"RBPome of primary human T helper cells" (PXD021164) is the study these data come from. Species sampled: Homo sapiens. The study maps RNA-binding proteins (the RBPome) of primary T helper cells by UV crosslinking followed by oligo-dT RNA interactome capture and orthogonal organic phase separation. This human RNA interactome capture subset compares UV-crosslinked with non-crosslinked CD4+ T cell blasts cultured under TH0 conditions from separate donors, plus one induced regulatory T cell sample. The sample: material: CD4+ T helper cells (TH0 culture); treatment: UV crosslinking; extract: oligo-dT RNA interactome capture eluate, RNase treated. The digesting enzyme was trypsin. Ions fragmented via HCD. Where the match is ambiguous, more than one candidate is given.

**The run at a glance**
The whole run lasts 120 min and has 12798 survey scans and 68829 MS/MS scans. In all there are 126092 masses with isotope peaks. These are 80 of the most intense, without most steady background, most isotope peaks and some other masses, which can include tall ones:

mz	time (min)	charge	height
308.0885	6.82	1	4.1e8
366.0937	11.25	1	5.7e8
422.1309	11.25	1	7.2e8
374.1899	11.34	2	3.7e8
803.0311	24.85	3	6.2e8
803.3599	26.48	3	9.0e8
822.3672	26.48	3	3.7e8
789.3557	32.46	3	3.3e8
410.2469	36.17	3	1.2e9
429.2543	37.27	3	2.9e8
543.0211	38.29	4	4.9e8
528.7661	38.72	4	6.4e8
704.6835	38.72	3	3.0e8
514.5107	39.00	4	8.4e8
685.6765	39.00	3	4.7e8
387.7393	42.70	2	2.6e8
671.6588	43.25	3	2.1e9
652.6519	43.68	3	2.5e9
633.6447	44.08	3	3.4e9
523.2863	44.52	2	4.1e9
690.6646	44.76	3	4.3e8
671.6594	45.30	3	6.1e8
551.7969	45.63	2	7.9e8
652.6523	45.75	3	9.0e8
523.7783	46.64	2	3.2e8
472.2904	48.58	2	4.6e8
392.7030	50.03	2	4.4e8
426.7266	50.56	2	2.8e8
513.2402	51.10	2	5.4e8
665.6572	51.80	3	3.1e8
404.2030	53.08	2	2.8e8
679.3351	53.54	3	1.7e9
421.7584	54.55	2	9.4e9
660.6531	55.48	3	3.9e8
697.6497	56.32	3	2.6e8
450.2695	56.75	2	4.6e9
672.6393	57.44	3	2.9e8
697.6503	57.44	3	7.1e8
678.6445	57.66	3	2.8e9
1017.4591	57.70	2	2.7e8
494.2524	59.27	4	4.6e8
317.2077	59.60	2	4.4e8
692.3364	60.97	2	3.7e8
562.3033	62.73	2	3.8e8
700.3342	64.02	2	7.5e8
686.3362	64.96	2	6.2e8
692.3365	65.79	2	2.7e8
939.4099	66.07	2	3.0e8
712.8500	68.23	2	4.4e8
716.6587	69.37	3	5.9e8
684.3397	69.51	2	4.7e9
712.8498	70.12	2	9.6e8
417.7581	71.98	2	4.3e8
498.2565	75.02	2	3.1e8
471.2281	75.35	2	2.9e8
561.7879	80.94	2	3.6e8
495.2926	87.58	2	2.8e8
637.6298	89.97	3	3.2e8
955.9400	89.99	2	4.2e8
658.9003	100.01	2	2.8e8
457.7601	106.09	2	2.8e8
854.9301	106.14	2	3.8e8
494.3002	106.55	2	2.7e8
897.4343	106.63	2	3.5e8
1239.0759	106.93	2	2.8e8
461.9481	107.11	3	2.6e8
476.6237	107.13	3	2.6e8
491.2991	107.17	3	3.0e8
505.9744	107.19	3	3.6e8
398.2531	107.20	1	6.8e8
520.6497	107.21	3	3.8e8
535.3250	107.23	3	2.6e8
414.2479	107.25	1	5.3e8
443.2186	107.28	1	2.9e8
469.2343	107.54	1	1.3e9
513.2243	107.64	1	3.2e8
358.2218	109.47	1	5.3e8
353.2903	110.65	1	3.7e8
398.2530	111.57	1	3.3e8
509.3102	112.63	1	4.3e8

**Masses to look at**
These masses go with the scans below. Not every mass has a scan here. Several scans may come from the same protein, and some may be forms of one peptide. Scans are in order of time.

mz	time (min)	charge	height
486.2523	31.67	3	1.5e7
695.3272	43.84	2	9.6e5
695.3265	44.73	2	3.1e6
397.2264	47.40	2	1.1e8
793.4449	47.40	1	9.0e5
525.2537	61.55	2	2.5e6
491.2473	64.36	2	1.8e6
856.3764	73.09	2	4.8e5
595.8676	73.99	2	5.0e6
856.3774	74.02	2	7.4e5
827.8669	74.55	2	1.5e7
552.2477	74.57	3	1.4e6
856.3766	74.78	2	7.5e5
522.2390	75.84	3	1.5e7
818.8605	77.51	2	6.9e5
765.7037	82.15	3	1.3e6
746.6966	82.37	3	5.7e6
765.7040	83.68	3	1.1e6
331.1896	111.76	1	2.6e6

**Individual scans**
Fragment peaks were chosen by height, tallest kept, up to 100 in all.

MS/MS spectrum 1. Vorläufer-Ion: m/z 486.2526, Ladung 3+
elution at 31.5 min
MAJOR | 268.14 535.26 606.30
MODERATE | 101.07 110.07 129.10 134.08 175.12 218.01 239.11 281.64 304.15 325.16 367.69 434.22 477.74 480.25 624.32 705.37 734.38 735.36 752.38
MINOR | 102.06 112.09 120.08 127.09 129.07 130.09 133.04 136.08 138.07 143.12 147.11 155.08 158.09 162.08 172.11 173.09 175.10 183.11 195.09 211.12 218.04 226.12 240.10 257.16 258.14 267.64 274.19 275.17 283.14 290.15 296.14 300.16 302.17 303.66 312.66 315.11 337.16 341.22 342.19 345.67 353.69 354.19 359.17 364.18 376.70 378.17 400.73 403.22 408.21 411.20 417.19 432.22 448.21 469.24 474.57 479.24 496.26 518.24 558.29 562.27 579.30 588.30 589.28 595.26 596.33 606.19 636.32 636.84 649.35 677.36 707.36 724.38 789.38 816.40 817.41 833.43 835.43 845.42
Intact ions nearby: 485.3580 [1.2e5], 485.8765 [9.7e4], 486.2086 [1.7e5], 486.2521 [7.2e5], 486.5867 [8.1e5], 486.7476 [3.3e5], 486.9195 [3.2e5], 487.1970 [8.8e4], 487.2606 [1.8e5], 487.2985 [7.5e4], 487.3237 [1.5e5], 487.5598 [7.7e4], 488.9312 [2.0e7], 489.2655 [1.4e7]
Candidate: [+57.0215]-QRPGQQVATC[+57.0215]VR
Match confidence: 0.75
Not ruled out: none of these (0.25)
Marked peaks: {"y1": 175.12, "y2": 274.19, "y3": 434.22, "y4": 535.26, "y4^2+": 268.14, "y5": 606.30, "y5^2+": 303.66, "y6": 705.37, "y7": 833.43, "y10^2+": 558.29, "b2": 342.19, "b4": 496.26, "b5": 624.32, "b5^2+": 312.66, "b6": 752.38, "b6^2+": 376.70, "y2-17": 257.16, "y3-17": 417.19, "y4-17": 518.24, "y5-18": 588.30, "y5-17": 589.28, "y7-17": 816.40, "y7-18^2+": 408.21, "b2-17": 325.16, "b3-18^2+": 211.12, "b4-17": 479.24, "b5-17^2+": 304.15, "b6-17": 735.36, "b6-18^2+": 367.69, "a1": 158.09, "a6": 724.38, "p-18^3+": 480.25, "int(PG-28)": 127.09, "int(PG)": 155.08, "int(AT)": 173.09, "int(PGQ)": 283.14, "int(PGQQ)": 411.20, "imm(Q)": 101.07, "imm(R-17)": 112.09, "imm(C(cam))": 133.04}

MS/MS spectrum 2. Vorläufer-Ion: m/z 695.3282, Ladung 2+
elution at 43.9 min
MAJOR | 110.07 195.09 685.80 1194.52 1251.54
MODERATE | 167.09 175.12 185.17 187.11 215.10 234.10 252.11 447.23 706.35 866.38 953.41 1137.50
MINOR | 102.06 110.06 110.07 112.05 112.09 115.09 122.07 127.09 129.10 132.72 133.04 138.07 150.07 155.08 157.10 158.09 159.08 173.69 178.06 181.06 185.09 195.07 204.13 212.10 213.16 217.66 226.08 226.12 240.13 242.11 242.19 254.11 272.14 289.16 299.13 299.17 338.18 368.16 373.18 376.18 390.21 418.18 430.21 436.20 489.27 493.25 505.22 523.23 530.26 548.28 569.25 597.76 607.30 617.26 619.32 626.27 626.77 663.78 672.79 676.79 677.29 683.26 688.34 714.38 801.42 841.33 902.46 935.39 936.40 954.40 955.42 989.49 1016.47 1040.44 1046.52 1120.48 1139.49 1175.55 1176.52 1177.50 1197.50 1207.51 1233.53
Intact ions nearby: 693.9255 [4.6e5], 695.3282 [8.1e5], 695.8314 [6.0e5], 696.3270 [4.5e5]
Candidate: DVEGSTSPQIGD[+57.0215]K
Match confidence: 0.25
Not ruled out: DVEGSTSPQIGDK[+57.0215] (0.10); none of these (0.65)
The fragments leave the site open.
Marked peaks under the best match: {"y3": 376.18, "y4": 489.27, "y6": 714.38, "y7": 801.42, "y8": 902.46, "y9": 989.49, "y10": 1046.52, "y11": 1175.55, "b2": 215.10, "y1-18": 129.10, "a2": 187.11, "imm(E)": 102.06}

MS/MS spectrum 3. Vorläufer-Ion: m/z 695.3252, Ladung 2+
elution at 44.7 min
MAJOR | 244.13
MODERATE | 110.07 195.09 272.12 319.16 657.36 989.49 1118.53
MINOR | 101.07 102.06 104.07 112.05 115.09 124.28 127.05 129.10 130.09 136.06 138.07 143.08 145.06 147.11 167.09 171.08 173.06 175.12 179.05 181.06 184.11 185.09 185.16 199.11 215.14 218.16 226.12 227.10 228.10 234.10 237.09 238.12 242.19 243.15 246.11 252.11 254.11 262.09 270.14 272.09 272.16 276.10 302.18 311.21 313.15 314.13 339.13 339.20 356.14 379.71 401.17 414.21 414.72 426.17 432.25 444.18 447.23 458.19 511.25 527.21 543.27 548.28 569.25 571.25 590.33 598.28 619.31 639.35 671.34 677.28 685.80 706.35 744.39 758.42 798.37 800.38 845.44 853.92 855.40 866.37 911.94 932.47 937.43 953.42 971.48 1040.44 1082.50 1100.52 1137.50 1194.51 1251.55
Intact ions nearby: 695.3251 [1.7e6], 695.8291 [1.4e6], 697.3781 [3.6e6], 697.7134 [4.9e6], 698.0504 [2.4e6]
Candidate: [+57.0215]-DVEGSTSPQIGDK
Match confidence: 0.60
Not ruled out: D[+57.0215]VEGSTSPQIGDK (0.30)
The fragments leave the site open.
Marked peaks under the best match: {"y1": 147.11, "y3": 319.16, "y4": 432.25, "y6": 657.36, "y7": 744.39, "y8": 845.44, "y9": 932.47, "y10": 989.49, "y11": 1118.53, "b1": 173.06, "b2": 272.12, "b3": 401.17, "b4": 458.19, "y1-18": 129.10, "y1-17": 130.09, "y6-18": 639.35, "y8-18^2+": 414.21, "y10-18": 971.48, "y11-18": 1100.52, "b2-18": 254.11, "b5-18": 527.21, "a1": 145.06, "a2": 244.13, "int(SP)": 185.09, "int(PQ)": 226.12, "int(GST-18)": 228.10, "int(GST)": 246.11, "int(SPQ)": 313.15, "int(PQI)": 339.20, "int(PQIGD)": 511.25, "imm(Q)": 101.07, "imm(E)": 102.06}

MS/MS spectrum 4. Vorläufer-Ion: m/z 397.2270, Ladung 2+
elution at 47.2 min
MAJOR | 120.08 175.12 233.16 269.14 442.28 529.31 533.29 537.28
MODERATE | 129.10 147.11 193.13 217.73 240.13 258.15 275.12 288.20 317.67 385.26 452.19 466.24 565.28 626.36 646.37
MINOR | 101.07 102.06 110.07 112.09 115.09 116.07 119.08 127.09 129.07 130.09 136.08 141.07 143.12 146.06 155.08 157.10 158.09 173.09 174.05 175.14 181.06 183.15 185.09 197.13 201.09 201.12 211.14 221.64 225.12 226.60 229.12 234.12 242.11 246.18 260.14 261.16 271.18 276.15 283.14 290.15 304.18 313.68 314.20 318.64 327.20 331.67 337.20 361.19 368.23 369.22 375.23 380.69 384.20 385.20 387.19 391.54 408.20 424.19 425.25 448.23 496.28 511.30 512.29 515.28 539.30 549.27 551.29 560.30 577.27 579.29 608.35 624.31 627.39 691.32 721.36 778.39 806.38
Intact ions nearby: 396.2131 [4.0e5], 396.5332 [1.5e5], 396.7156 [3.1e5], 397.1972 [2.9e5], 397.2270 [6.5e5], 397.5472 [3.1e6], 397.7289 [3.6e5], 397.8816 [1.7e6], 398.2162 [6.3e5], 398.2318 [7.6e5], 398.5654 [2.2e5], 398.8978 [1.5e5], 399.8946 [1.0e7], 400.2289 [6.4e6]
Candidate: FLGTVEK
Match confidence: 0.95
Marked peaks: {"y1": 147.11, "y2": 276.15, "y3": 375.23, "y5": 533.29, "y6": 646.37, "b2": 261.16, "y1-18": 129.10, "y1-17": 130.09, "y2-18": 258.15, "y5-18": 515.28, "a2": 233.16, "imm(E)": 102.06, "imm(F)": 120.08}

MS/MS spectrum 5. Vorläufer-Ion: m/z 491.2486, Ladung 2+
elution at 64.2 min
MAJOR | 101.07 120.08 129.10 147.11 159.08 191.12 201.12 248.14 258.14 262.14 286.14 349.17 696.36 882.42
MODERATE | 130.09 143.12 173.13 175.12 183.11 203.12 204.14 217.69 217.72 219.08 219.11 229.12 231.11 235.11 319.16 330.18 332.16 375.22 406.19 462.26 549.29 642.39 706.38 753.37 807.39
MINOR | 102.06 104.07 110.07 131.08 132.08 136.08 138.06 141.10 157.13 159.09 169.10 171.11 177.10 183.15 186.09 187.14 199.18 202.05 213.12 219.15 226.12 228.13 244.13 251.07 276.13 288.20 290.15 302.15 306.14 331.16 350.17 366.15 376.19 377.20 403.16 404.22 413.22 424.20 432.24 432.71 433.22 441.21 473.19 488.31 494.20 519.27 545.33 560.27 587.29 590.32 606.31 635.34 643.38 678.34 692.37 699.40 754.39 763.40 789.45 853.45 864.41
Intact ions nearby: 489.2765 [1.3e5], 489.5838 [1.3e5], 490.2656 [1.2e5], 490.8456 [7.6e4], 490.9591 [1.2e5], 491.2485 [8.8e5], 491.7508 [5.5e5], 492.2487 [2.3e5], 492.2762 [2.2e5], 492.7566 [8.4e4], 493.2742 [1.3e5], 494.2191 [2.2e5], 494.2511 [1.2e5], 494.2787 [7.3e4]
Candidate: no reliable match

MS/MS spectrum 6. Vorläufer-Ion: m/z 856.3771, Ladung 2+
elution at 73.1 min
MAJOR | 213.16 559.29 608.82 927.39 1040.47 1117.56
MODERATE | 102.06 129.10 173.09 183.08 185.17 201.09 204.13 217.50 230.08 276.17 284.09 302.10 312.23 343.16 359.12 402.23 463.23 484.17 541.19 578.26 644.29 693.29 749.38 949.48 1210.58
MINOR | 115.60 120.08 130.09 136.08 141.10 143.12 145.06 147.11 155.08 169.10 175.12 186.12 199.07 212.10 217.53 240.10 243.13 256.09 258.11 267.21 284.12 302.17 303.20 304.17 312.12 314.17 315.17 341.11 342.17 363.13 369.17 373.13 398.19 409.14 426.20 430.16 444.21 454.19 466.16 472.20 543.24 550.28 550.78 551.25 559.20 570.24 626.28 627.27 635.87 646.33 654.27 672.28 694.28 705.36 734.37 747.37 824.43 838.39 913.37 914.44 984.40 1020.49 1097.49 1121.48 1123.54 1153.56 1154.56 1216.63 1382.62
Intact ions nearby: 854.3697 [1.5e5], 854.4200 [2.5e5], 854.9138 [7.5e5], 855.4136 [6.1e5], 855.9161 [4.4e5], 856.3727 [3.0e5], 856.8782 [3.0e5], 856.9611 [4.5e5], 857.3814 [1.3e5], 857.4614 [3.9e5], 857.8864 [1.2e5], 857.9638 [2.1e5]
Candidate: EAED[+57.0215]GIIAYDDC[+57.0215]GVK
Match confidence: 0.70
Not ruled out: none of these (0.30)
Marked peaks: {"y1": 147.11, "y3": 303.20, "y4": 463.23, "y5": 578.26, "y6": 693.29, "y8": 927.39, "y9": 1040.47, "y10": 1153.56, "y11": 1210.58, "y12": 1382.62, "b2": 201.09, "b5": 559.20, "b6": 672.28, "y1-18": 129.10, "y1-17": 130.09, "b2-18": 183.08, "b3-18": 312.12, "b4-18": 484.17, "b5-18": 541.19, "b6-18": 654.27, "b8-18": 838.39, "a1": 102.06, "a2": 173.09, "a6": 644.29, "int(ED[+57.0215]G-18)": 341.11, "int(D[+57.0215]GI)": 343.16, "int(ED[+57.0215]G)": 359.12, "int(AED[+57.0215])": 373.13, "int(AED[+57.0215]G)": 430.16, "int(ED[+57.0215]GI)": 472.20, "imm(Y)": 136.08, "y10 isotope": 1154.56}

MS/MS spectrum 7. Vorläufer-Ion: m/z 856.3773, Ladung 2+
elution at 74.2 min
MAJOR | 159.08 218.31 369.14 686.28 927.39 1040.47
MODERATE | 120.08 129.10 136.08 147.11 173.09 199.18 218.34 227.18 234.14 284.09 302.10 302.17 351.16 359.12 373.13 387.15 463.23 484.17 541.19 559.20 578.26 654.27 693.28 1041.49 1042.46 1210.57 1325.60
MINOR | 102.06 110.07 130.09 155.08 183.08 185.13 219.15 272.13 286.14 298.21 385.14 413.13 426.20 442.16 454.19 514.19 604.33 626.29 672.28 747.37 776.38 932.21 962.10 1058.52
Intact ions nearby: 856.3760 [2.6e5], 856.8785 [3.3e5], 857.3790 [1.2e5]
Candidate: EAE[+57.0215]DGIIAYDDC[+57.0215]GVK
Match confidence: 0.70
Not ruled out: E[+57.0215]AEDGIIAYDDC[+57.0215]GVK (0.05); none of these (0.25)
The fragments leave the site open.
Marked peaks under the best match: {"y1": 147.11, "y4": 463.23, "y5": 578.26, "y6": 693.28, "y8": 927.39, "y9": 1040.47, "y11": 1210.57, "y12": 1325.60, "b3": 387.15, "b5": 559.20, "b6": 672.28, "y1-18": 129.10, "y1-17": 130.09, "b2-18": 183.08, "b3-18": 369.14, "b4-18": 484.17, "b5-18": 541.19, "b6-18": 654.27, "a1": 102.06, "a2": 173.09, "int(IA)": 185.13, "int(II-28)": 199.18, "int(II)": 227.18, "int(E[+57.0215]D-18)": 284.09, "int(DGI)": 286.14, "int(IIA)": 298.21, "int(E[+57.0215]D)": 302.10, "int(E[+57.0215]DG)": 359.12, "int(AE[+57.0215]D)": 373.13, "imm(Y)": 136.08}

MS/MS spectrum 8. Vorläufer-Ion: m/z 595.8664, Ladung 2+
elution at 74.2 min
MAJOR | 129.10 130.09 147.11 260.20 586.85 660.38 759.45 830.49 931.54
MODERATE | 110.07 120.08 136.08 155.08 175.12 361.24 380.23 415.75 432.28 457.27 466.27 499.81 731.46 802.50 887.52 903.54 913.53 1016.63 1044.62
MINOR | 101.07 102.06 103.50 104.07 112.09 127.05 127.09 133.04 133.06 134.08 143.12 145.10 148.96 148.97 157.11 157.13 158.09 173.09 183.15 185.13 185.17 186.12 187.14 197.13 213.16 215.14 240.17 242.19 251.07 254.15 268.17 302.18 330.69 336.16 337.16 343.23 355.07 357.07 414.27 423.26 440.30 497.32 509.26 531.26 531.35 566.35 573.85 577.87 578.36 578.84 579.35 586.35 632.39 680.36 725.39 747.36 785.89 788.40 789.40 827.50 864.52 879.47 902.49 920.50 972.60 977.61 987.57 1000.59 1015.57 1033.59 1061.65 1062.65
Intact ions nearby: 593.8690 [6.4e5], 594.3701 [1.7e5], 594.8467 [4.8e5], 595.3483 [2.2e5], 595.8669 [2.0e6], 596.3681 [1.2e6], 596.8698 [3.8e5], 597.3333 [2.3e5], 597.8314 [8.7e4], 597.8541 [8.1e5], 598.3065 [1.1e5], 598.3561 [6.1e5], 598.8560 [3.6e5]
Candidate: [+57.0215]-RLLGYVATLK
Match confidence: 0.80
Not ruled out: none of these (0.20)
Marked peaks: {"y1": 147.11, "y2": 260.20, "y3": 361.24, "y4": 432.28, "y5": 531.35, "y8": 864.52, "y9": 977.61, "b3": 440.30, "b4": 497.32, "b5": 660.38, "b5^2+": 330.69, "b6": 759.45, "b6^2+": 380.23, "b7": 830.49, "b7^2+": 415.75, "b8": 931.54, "b8^2+": 466.27, "b9": 1044.62, "y1-18": 129.10, "y1-17": 130.09, "y2-18": 242.19, "y3-18": 343.23, "y4-18": 414.27, "b8-18": 913.53, "b8-18^2+": 457.27, "a6": 731.46, "a7": 802.50, "a8": 903.54, "a9": 1016.63, "int(AT-28)": 145.10, "int(AT-18)": 155.08, "int(AT)": 173.09, "int(TL-28)": 187.14, "int(TL-18)": 197.13, "int(TL)": 215.14, "imm(R-17)": 112.09, "imm(Y)": 136.08}

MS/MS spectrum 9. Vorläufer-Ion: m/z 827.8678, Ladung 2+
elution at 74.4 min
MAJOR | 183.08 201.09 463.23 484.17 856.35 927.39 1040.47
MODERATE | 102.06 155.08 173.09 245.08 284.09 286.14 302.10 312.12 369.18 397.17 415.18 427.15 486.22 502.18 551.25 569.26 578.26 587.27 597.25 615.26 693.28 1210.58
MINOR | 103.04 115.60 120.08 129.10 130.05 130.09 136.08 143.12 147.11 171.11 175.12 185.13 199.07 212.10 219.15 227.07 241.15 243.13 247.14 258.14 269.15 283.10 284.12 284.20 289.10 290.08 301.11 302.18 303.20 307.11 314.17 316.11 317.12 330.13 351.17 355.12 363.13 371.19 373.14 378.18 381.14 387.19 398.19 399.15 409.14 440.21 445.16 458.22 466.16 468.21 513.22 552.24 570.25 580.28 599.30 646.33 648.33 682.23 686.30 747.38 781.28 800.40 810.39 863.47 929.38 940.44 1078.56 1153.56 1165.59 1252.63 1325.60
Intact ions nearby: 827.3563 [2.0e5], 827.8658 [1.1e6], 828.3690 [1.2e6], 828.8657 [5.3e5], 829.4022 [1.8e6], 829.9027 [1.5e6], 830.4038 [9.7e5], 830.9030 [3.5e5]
Candidate: EAEDGIIAYDDC[+57.0215]GVK
Match confidence: 0.99
Marked peaks: {"y1": 147.11, "y3": 303.20, "y4": 463.23, "y5": 578.26, "y6": 693.28, "y7": 856.35, "y8": 927.39, "y9": 1040.47, "y10": 1153.56, "y11": 1210.58, "y12": 1325.60, "b2": 201.09, "b3": 330.13, "b4": 445.16, "b5": 502.18, "b6": 615.26, "y1-18": 129.10, "y1-17": 130.09, "b2-18": 183.08, "b3-18": 312.12, "b4-18": 427.15, "b5-18": 484.17, "b6-18": 597.25, "a1": 102.06, "a2": 173.09, "a6": 587.27, "int(GI-28)": 143.12, "int(GI)": 171.11, "int(IA)": 185.13, "int(ED-18)": 227.07, "int(ED)": 245.08, "int(EDG-18)": 284.09, "int(GII)": 284.20, "int(DGI)": 286.14, "int(EDG)": 302.10, "int(AED)": 316.11, "int(AEDG)": 373.14, "int(EDGI)": 415.18, "imm(Y)": 136.08}

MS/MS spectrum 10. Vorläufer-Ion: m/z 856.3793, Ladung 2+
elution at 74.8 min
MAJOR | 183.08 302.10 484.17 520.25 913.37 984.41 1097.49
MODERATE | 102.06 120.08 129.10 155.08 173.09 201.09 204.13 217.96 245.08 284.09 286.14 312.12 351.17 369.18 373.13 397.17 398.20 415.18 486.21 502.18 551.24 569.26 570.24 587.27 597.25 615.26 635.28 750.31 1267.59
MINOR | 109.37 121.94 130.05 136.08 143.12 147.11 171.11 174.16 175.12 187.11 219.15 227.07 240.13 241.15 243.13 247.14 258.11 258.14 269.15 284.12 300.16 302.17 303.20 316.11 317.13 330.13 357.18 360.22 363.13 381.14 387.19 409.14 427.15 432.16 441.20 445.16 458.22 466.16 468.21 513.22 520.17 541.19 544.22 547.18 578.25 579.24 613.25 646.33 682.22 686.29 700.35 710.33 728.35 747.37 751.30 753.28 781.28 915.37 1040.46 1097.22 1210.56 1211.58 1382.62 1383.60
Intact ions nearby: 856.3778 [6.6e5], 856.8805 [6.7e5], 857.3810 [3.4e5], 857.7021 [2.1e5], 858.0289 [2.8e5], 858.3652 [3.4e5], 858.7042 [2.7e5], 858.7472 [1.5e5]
Candidate: no reliable match

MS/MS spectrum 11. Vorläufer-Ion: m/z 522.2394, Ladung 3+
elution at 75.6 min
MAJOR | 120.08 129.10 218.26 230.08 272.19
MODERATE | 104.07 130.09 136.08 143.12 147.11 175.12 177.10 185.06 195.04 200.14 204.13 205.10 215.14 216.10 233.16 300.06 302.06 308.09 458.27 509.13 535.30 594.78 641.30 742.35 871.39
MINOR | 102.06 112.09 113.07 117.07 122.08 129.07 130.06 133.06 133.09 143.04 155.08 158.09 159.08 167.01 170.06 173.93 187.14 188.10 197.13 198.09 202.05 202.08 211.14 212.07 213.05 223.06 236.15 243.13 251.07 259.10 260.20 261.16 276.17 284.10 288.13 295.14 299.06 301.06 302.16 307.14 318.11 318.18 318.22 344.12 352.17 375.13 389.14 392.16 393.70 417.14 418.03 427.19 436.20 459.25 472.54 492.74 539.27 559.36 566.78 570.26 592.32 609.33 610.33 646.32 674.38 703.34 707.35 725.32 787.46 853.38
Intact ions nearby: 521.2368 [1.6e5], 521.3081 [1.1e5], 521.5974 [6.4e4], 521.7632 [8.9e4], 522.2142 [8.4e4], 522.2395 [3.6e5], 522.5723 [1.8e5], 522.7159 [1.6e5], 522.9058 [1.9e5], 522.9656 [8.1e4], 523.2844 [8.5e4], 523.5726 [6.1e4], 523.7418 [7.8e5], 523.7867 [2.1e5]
Candidate: DNFGFIETANH[+57.0215]DK
Match confidence: 0.60
Not ruled out: DNFGFIETANHD[+57.0215]K (0.15); none of these (0.25)
The fragments leave the site open.
Marked peaks under the best match: {"y1": 147.11, "y4": 570.26, "y5": 641.30, "y6": 742.35, "y7": 871.39, "y7^2+": 436.20, "y8^2+": 492.74, "y10^2+": 594.78, "b2": 230.08, "y1-18": 129.10, "y1-17": 130.09, "y6-17": 725.32, "y7-18": 853.38, "y7-18^2+": 427.19, "b2-18": 212.07, "b2-17": 213.05, "b4-17": 417.14, "a2": 202.08, "int(GFI)": 318.18, "int(FGF)": 352.17, "imm(E)": 102.06, "imm(F)": 120.08}

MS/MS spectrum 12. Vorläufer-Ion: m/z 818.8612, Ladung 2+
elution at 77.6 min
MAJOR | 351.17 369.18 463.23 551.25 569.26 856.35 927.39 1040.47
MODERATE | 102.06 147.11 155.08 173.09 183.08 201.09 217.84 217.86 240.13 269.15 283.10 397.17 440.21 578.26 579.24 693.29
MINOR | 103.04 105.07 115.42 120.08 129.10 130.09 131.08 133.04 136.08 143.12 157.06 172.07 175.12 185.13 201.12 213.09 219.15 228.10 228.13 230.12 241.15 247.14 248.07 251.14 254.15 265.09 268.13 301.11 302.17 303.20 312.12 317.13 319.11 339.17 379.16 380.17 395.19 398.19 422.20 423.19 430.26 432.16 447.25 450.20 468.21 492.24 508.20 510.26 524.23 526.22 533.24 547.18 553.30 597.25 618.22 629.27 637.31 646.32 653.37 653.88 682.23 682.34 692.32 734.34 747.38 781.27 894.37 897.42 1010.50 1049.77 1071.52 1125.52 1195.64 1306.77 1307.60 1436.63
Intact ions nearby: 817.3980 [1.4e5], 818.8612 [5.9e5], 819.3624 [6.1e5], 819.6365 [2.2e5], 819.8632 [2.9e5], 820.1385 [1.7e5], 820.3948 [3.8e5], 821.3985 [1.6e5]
Against scan 9, the neutral mass is about 18.01 Da lighter. The peaks in common include scan 9's y1, y3, y4, y5, y6, y7, y8 and y9. Shifted by that mass: that scan's b6 to 597.25, y12 to 1307.60.
Candidate: EAED[-18.0106]GIIAYDDC[+57.0215]GVK
Match confidence: 0.80
Not ruled out: EAE[-18.0106]DGIIAYDDC[+57.0215]GVK (0.05); none of these (0.15)
The fragments leave the site open.
Marked peaks under the best match: {"y1": 147.11, "y3": 303.20, "y4": 463.23, "y5": 578.26, "y6": 693.29, "y7": 856.35, "y8": 927.39, "y9": 1040.47, "y12": 1307.60, "y13": 1436.63, "b2": 201.09, "b6": 597.25, "y1-18": 129.10, "y1-17": 130.09, "b2-18": 183.08, "b3-18": 312.12, "b6-18": 579.24, "b7-18": 692.32, "a1": 102.06, "a2": 173.09, "a6": 569.26, "int(IA)": 185.13, "int(D[-18.0106]GI)": 268.13, "int(C[+57.0215]GV)": 317.13, "int(ED[-18.0106]GI)": 397.17, "int(DC[+57.0215]GV)": 432.16, "imm(C(cam))": 133.04, "imm(Y)": 136.08}

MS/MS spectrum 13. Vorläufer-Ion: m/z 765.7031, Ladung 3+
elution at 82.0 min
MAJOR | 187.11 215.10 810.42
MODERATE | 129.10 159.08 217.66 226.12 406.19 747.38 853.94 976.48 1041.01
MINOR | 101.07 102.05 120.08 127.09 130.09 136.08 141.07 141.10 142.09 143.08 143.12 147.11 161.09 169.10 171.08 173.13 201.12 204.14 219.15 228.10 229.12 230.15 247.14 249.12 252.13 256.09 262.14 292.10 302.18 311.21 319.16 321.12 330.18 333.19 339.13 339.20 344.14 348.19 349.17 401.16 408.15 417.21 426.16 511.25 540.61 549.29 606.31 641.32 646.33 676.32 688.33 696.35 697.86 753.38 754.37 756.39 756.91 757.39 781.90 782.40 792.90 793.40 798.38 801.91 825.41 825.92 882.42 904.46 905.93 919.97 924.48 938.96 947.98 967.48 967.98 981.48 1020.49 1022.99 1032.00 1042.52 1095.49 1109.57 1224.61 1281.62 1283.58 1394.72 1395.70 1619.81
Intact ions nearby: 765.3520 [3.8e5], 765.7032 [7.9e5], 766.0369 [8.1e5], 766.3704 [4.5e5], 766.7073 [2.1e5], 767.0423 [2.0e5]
Candidate: DVEGSTSPQIGDKVEFSISD[+57.0215]K
Match confidence: 0.70
Not ruled out: none of these (0.30)
Marked peaks: {"y1": 147.11, "y2": 319.16, "y3": 406.19, "y5": 606.31, "y6": 753.38, "y7": 882.42, "y8": 981.48, "y9": 1109.57, "y10": 1224.61, "y11": 1281.62, "y11^2+": 641.32, "y12": 1394.72, "y12^2+": 697.86, "y14": 1619.81, "y14^2+": 810.42, "y15^2+": 853.94, "y16^2+": 904.46, "y17^2+": 947.98, "y18^2+": 976.48, "y19^2+": 1041.01, "b2": 215.10, "b3": 344.14, "b4": 401.16, "y1-18": 129.10, "y1-17": 130.09, "y14-17^2+": 801.91, "y17-18^2+": 938.96, "y18-18^2+": 967.48, "y18-17^2+": 967.98, "y19-18^2+": 1032.00, "a2": 187.11, "int(SI-28)": 173.13, "int(SI)": 201.12, "int(PQ)": 226.12, "int(VE)": 229.12, "int(FSI-18)": 330.18, "int(PQI)": 339.20, "int(FSI)": 348.19, "int(PQIGD)": 511.25, "imm(Q)": 101.07, "imm(E)": 102.05, "imm(F)": 120.08}

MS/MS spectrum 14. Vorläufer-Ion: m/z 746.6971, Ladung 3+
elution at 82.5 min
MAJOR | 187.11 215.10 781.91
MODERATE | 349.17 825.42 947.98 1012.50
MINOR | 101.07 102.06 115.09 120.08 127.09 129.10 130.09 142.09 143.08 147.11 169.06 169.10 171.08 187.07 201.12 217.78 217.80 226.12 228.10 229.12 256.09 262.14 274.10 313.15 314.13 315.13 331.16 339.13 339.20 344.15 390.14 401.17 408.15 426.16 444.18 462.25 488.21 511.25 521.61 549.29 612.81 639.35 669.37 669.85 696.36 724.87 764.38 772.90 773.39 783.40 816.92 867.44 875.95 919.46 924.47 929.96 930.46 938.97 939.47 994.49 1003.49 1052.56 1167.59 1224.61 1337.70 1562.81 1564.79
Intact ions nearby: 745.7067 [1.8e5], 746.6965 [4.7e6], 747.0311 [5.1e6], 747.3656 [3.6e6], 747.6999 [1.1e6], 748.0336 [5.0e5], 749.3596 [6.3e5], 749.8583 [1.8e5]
Candidate: DVEGSTSPQIGDKVEFSISDK
Match confidence: 0.99
Marked peaks: {"y1": 147.11, "y2": 262.14, "y3": 349.17, "y4": 462.25, "y5": 549.29, "y6": 696.36, "y8": 924.47, "y9": 1052.56, "y10": 1167.59, "y11": 1224.61, "y11^2+": 612.81, "y12": 1337.70, "y14": 1562.81, "y14^2+": 781.91, "y15^2+": 825.42, "y16^2+": 875.95, "y17^2+": 919.46, "y18^2+": 947.98, "y19^2+": 1012.50, "b2": 215.10, "b3": 344.15, "b4": 401.17, "y1-18": 129.10, "y1-17": 130.09, "y3-18": 331.16, "y13-17^2+": 724.87, "y14-18^2+": 772.90, "y14-17^2+": 773.39, "y15-17^2+": 816.92, "y18-18^2+": 938.97, "y18-17^2+": 939.47, "y19-18^2+": 1003.49, "a2": 187.11, "int(EG-18)": 169.06, "int(EG)": 187.07, "int(SI)": 201.12, "int(PQ)": 226.12, "int(VE)": 229.12, "int(EGS-18)": 256.09, "int(EGS)": 274.10, "int(SPQ)": 313.15, "int(PQI)": 339.20, "int(PQIGD)": 511.25, "int(PQIGDK)": 639.35, "imm(Q)": 101.07, "imm(E)": 102.06, "imm(F)": 120.08}

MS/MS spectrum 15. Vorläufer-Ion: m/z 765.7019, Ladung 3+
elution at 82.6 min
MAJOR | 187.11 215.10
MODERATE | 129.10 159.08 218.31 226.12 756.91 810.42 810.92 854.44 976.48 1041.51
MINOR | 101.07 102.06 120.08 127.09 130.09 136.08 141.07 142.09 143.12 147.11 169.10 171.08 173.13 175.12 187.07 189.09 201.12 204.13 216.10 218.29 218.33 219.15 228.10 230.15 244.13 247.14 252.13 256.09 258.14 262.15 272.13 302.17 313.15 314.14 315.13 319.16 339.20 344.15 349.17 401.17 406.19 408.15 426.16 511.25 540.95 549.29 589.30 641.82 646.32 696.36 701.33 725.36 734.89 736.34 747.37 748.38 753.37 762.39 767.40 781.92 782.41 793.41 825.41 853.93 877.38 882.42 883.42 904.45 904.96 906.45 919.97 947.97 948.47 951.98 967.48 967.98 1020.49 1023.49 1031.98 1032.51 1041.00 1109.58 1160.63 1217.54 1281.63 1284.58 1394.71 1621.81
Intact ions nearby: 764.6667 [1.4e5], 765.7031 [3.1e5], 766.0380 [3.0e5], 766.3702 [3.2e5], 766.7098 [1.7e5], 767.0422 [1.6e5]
Relative to scan 14, this peptide measures about 57.01 Da heavier. Shared peaks include scan 14's b2, b3, b4, y1, y3, y5 and y6. Moved by the same mass, divided by the ion's charge: scan 14's y9 to 1109.58, y11 to 1281.63, y12 to 1394.71, y14^2+ to 810.42, y15^2+ to 853.93.
Candidate: DVEGSTSPQIGDKVE[+57.0215]FSISDK
Match confidence: 0.65
Not ruled out: DVEGSTSPQIGDKVEFSISD[+57.0215]K (0.05); none of these (0.30)
The fragments leave the site open.
Marked peaks under the best match: {"y1": 147.11, "y3": 349.17, "y5": 549.29, "y6": 696.36, "y7": 882.42, "y9": 1109.58, "y11": 1281.63, "y12": 1394.71, "y14^2+": 810.42, "y15^2+": 853.93, "y16^2+": 904.45, "y17^2+": 947.97, "y18^2+": 976.48, "y19^2+": 1041.00, "b2": 215.10, "b3": 344.15, "b4": 401.17, "y1-18": 129.10, "y1-17": 130.09, "y2-18": 244.13, "y13-17^2+": 753.37, "y18-18^2+": 967.48, "y18-17^2+": 967.98, "y19-17^2+": 1032.51, "a2": 187.11, "int(EG-28)": 159.08, "int(ST-18)": 171.08, "int(SI-28)": 173.13, "int(EG)": 187.07, "int(ST)": 189.09, "int(SI)": 201.12, "int(PQ)": 226.12, "int(SPQ)": 313.15, "int(PQI)": 339.20, "int(PQIGD)": 511.25, "imm(Q)": 101.07, "imm(E)": 102.06, "imm(F)": 120.08, "y14^2+ isotope": 810.92, "y17^2+ isotope": 948.47, "y19^2+ isotope": 1041.51}

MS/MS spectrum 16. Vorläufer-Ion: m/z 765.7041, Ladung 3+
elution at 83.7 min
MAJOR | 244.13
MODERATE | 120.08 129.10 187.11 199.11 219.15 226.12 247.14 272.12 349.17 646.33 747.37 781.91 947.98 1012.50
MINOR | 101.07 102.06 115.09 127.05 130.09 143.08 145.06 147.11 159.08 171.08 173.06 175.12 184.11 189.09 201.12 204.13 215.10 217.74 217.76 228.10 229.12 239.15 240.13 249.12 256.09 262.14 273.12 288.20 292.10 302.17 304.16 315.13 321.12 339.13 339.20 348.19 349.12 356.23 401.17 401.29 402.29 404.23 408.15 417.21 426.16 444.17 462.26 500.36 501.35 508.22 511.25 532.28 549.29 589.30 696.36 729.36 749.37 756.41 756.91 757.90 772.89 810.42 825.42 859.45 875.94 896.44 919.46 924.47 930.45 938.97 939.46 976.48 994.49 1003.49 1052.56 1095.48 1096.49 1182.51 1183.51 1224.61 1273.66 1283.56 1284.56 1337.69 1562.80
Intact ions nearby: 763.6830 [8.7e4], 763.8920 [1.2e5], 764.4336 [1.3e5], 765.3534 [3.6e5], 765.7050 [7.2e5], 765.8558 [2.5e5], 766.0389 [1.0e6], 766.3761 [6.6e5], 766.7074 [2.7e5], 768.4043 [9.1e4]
Against scan 14, this peptide measures about 57.02 Da heavier. The peaks in common include scan 14's y12, y14, y14^2+, y15^2+, y16^2+, y17^2+, y18^2+ and y19^2+. Moved by the same mass: that scan's b2 to 272.12, b3 to 401.17.
Candidate: [+57.0215]-DVEGSTSPQIGDKVEFSISDK
Match confidence: 0.65
Not ruled out: D[+57.0215]VEGSTSPQIGDKVEFSISDK (0.25)
The fragments leave the site open.
Marked peaks under the best match: {"y1": 147.11, "y3": 349.17, "y4": 462.26, "y5": 549.29, "y6": 696.36, "y8": 924.47, "y9": 1052.56, "y11": 1224.61, "y12": 1337.69, "y14": 1562.80, "y14^2+": 781.91, "y15^2+": 825.42, "y16^2+": 875.94, "y17^2+": 919.46, "y18^2+": 947.98, "y19^2+": 1012.50, "b1": 173.06, "b2": 272.12, "b3": 401.17, "y1-18": 129.10, "y1-17": 130.09, "y18-18^2+": 938.97, "y18-17^2+": 939.46, "y19-18^2+": 1003.49, "a1": 145.06, "a2": 244.13, "int(ST-18)": 171.08, "int(ST)": 189.09, "int(SI)": 201.12, "int(PQ)": 226.12, "int(VE)": 229.12, "int(PQI)": 339.20, "int(FSI)": 348.19, "int(PQIGD)": 511.25, "imm(Q)": 101.07, "imm(E)": 102.06, "imm(F)": 120.08}

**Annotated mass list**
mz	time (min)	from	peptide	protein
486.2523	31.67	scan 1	[+57.0215]-QRPGQQVATC[+57.0215]VR (uncertain)	CSDE1, if the peptide is right
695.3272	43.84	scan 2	DVEGSTSPQIGD[+57.0215]K (only a guess)	CSDE1, if the peptide is right
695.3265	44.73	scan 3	[+57.0215]-DVEGSTSPQIGDK (site uncertain)	CSDE1
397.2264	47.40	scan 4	FLGTVEK	CSDE1
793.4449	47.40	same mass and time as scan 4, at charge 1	FLGTVEK	CSDE1
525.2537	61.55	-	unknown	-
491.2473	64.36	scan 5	unknown	-
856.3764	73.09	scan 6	EAED[+57.0215]GIIAYDDC[+57.0215]GVK (uncertain)	CSDE1, if the peptide is right
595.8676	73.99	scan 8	[+57.0215]-RLLGYVATLK (uncertain)	CSDE1, if the peptide is right
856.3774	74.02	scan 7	EAE[+57.0215]DGIIAYDDC[+57.0215]GVK (uncertain)	CSDE1, if the peptide is right
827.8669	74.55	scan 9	EAEDGIIAYDDC[+57.0215]GVK	CSDE1
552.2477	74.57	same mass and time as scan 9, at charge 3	EAEDGIIAYDDC[+57.0215]GVK	CSDE1
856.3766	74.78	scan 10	unknown	-
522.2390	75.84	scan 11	DNFGFIETANH[+57.0215]DK (uncertain)	CSDE1, if the peptide is right
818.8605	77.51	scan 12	EAED[-18.0106]GIIAYDDC[+57.0215]GVK (site uncertain)	CSDE1
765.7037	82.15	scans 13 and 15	DVEGSTSPQIGDKVEFSISD[+57.0215]K (uncertain)	CSDE1, if the peptide is right
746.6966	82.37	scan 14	DVEGSTSPQIGDKVEFSISDK	CSDE1
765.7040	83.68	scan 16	[+57.0215]-DVEGSTSPQIGDKVEFSISDK (site uncertain)	CSDE1
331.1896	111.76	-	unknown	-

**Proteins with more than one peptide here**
- Scans 3, 4, 9, 12, 14 and 16: 4 peptides of Cold shock domain-containing protein E1 (CSDE1, O75534). These scans cover residues 428-434, 453-467 and 476-496 of its 798 residues. Scans 1, 2, 6, 7, 8, 11, 13 and 15 may belong here too.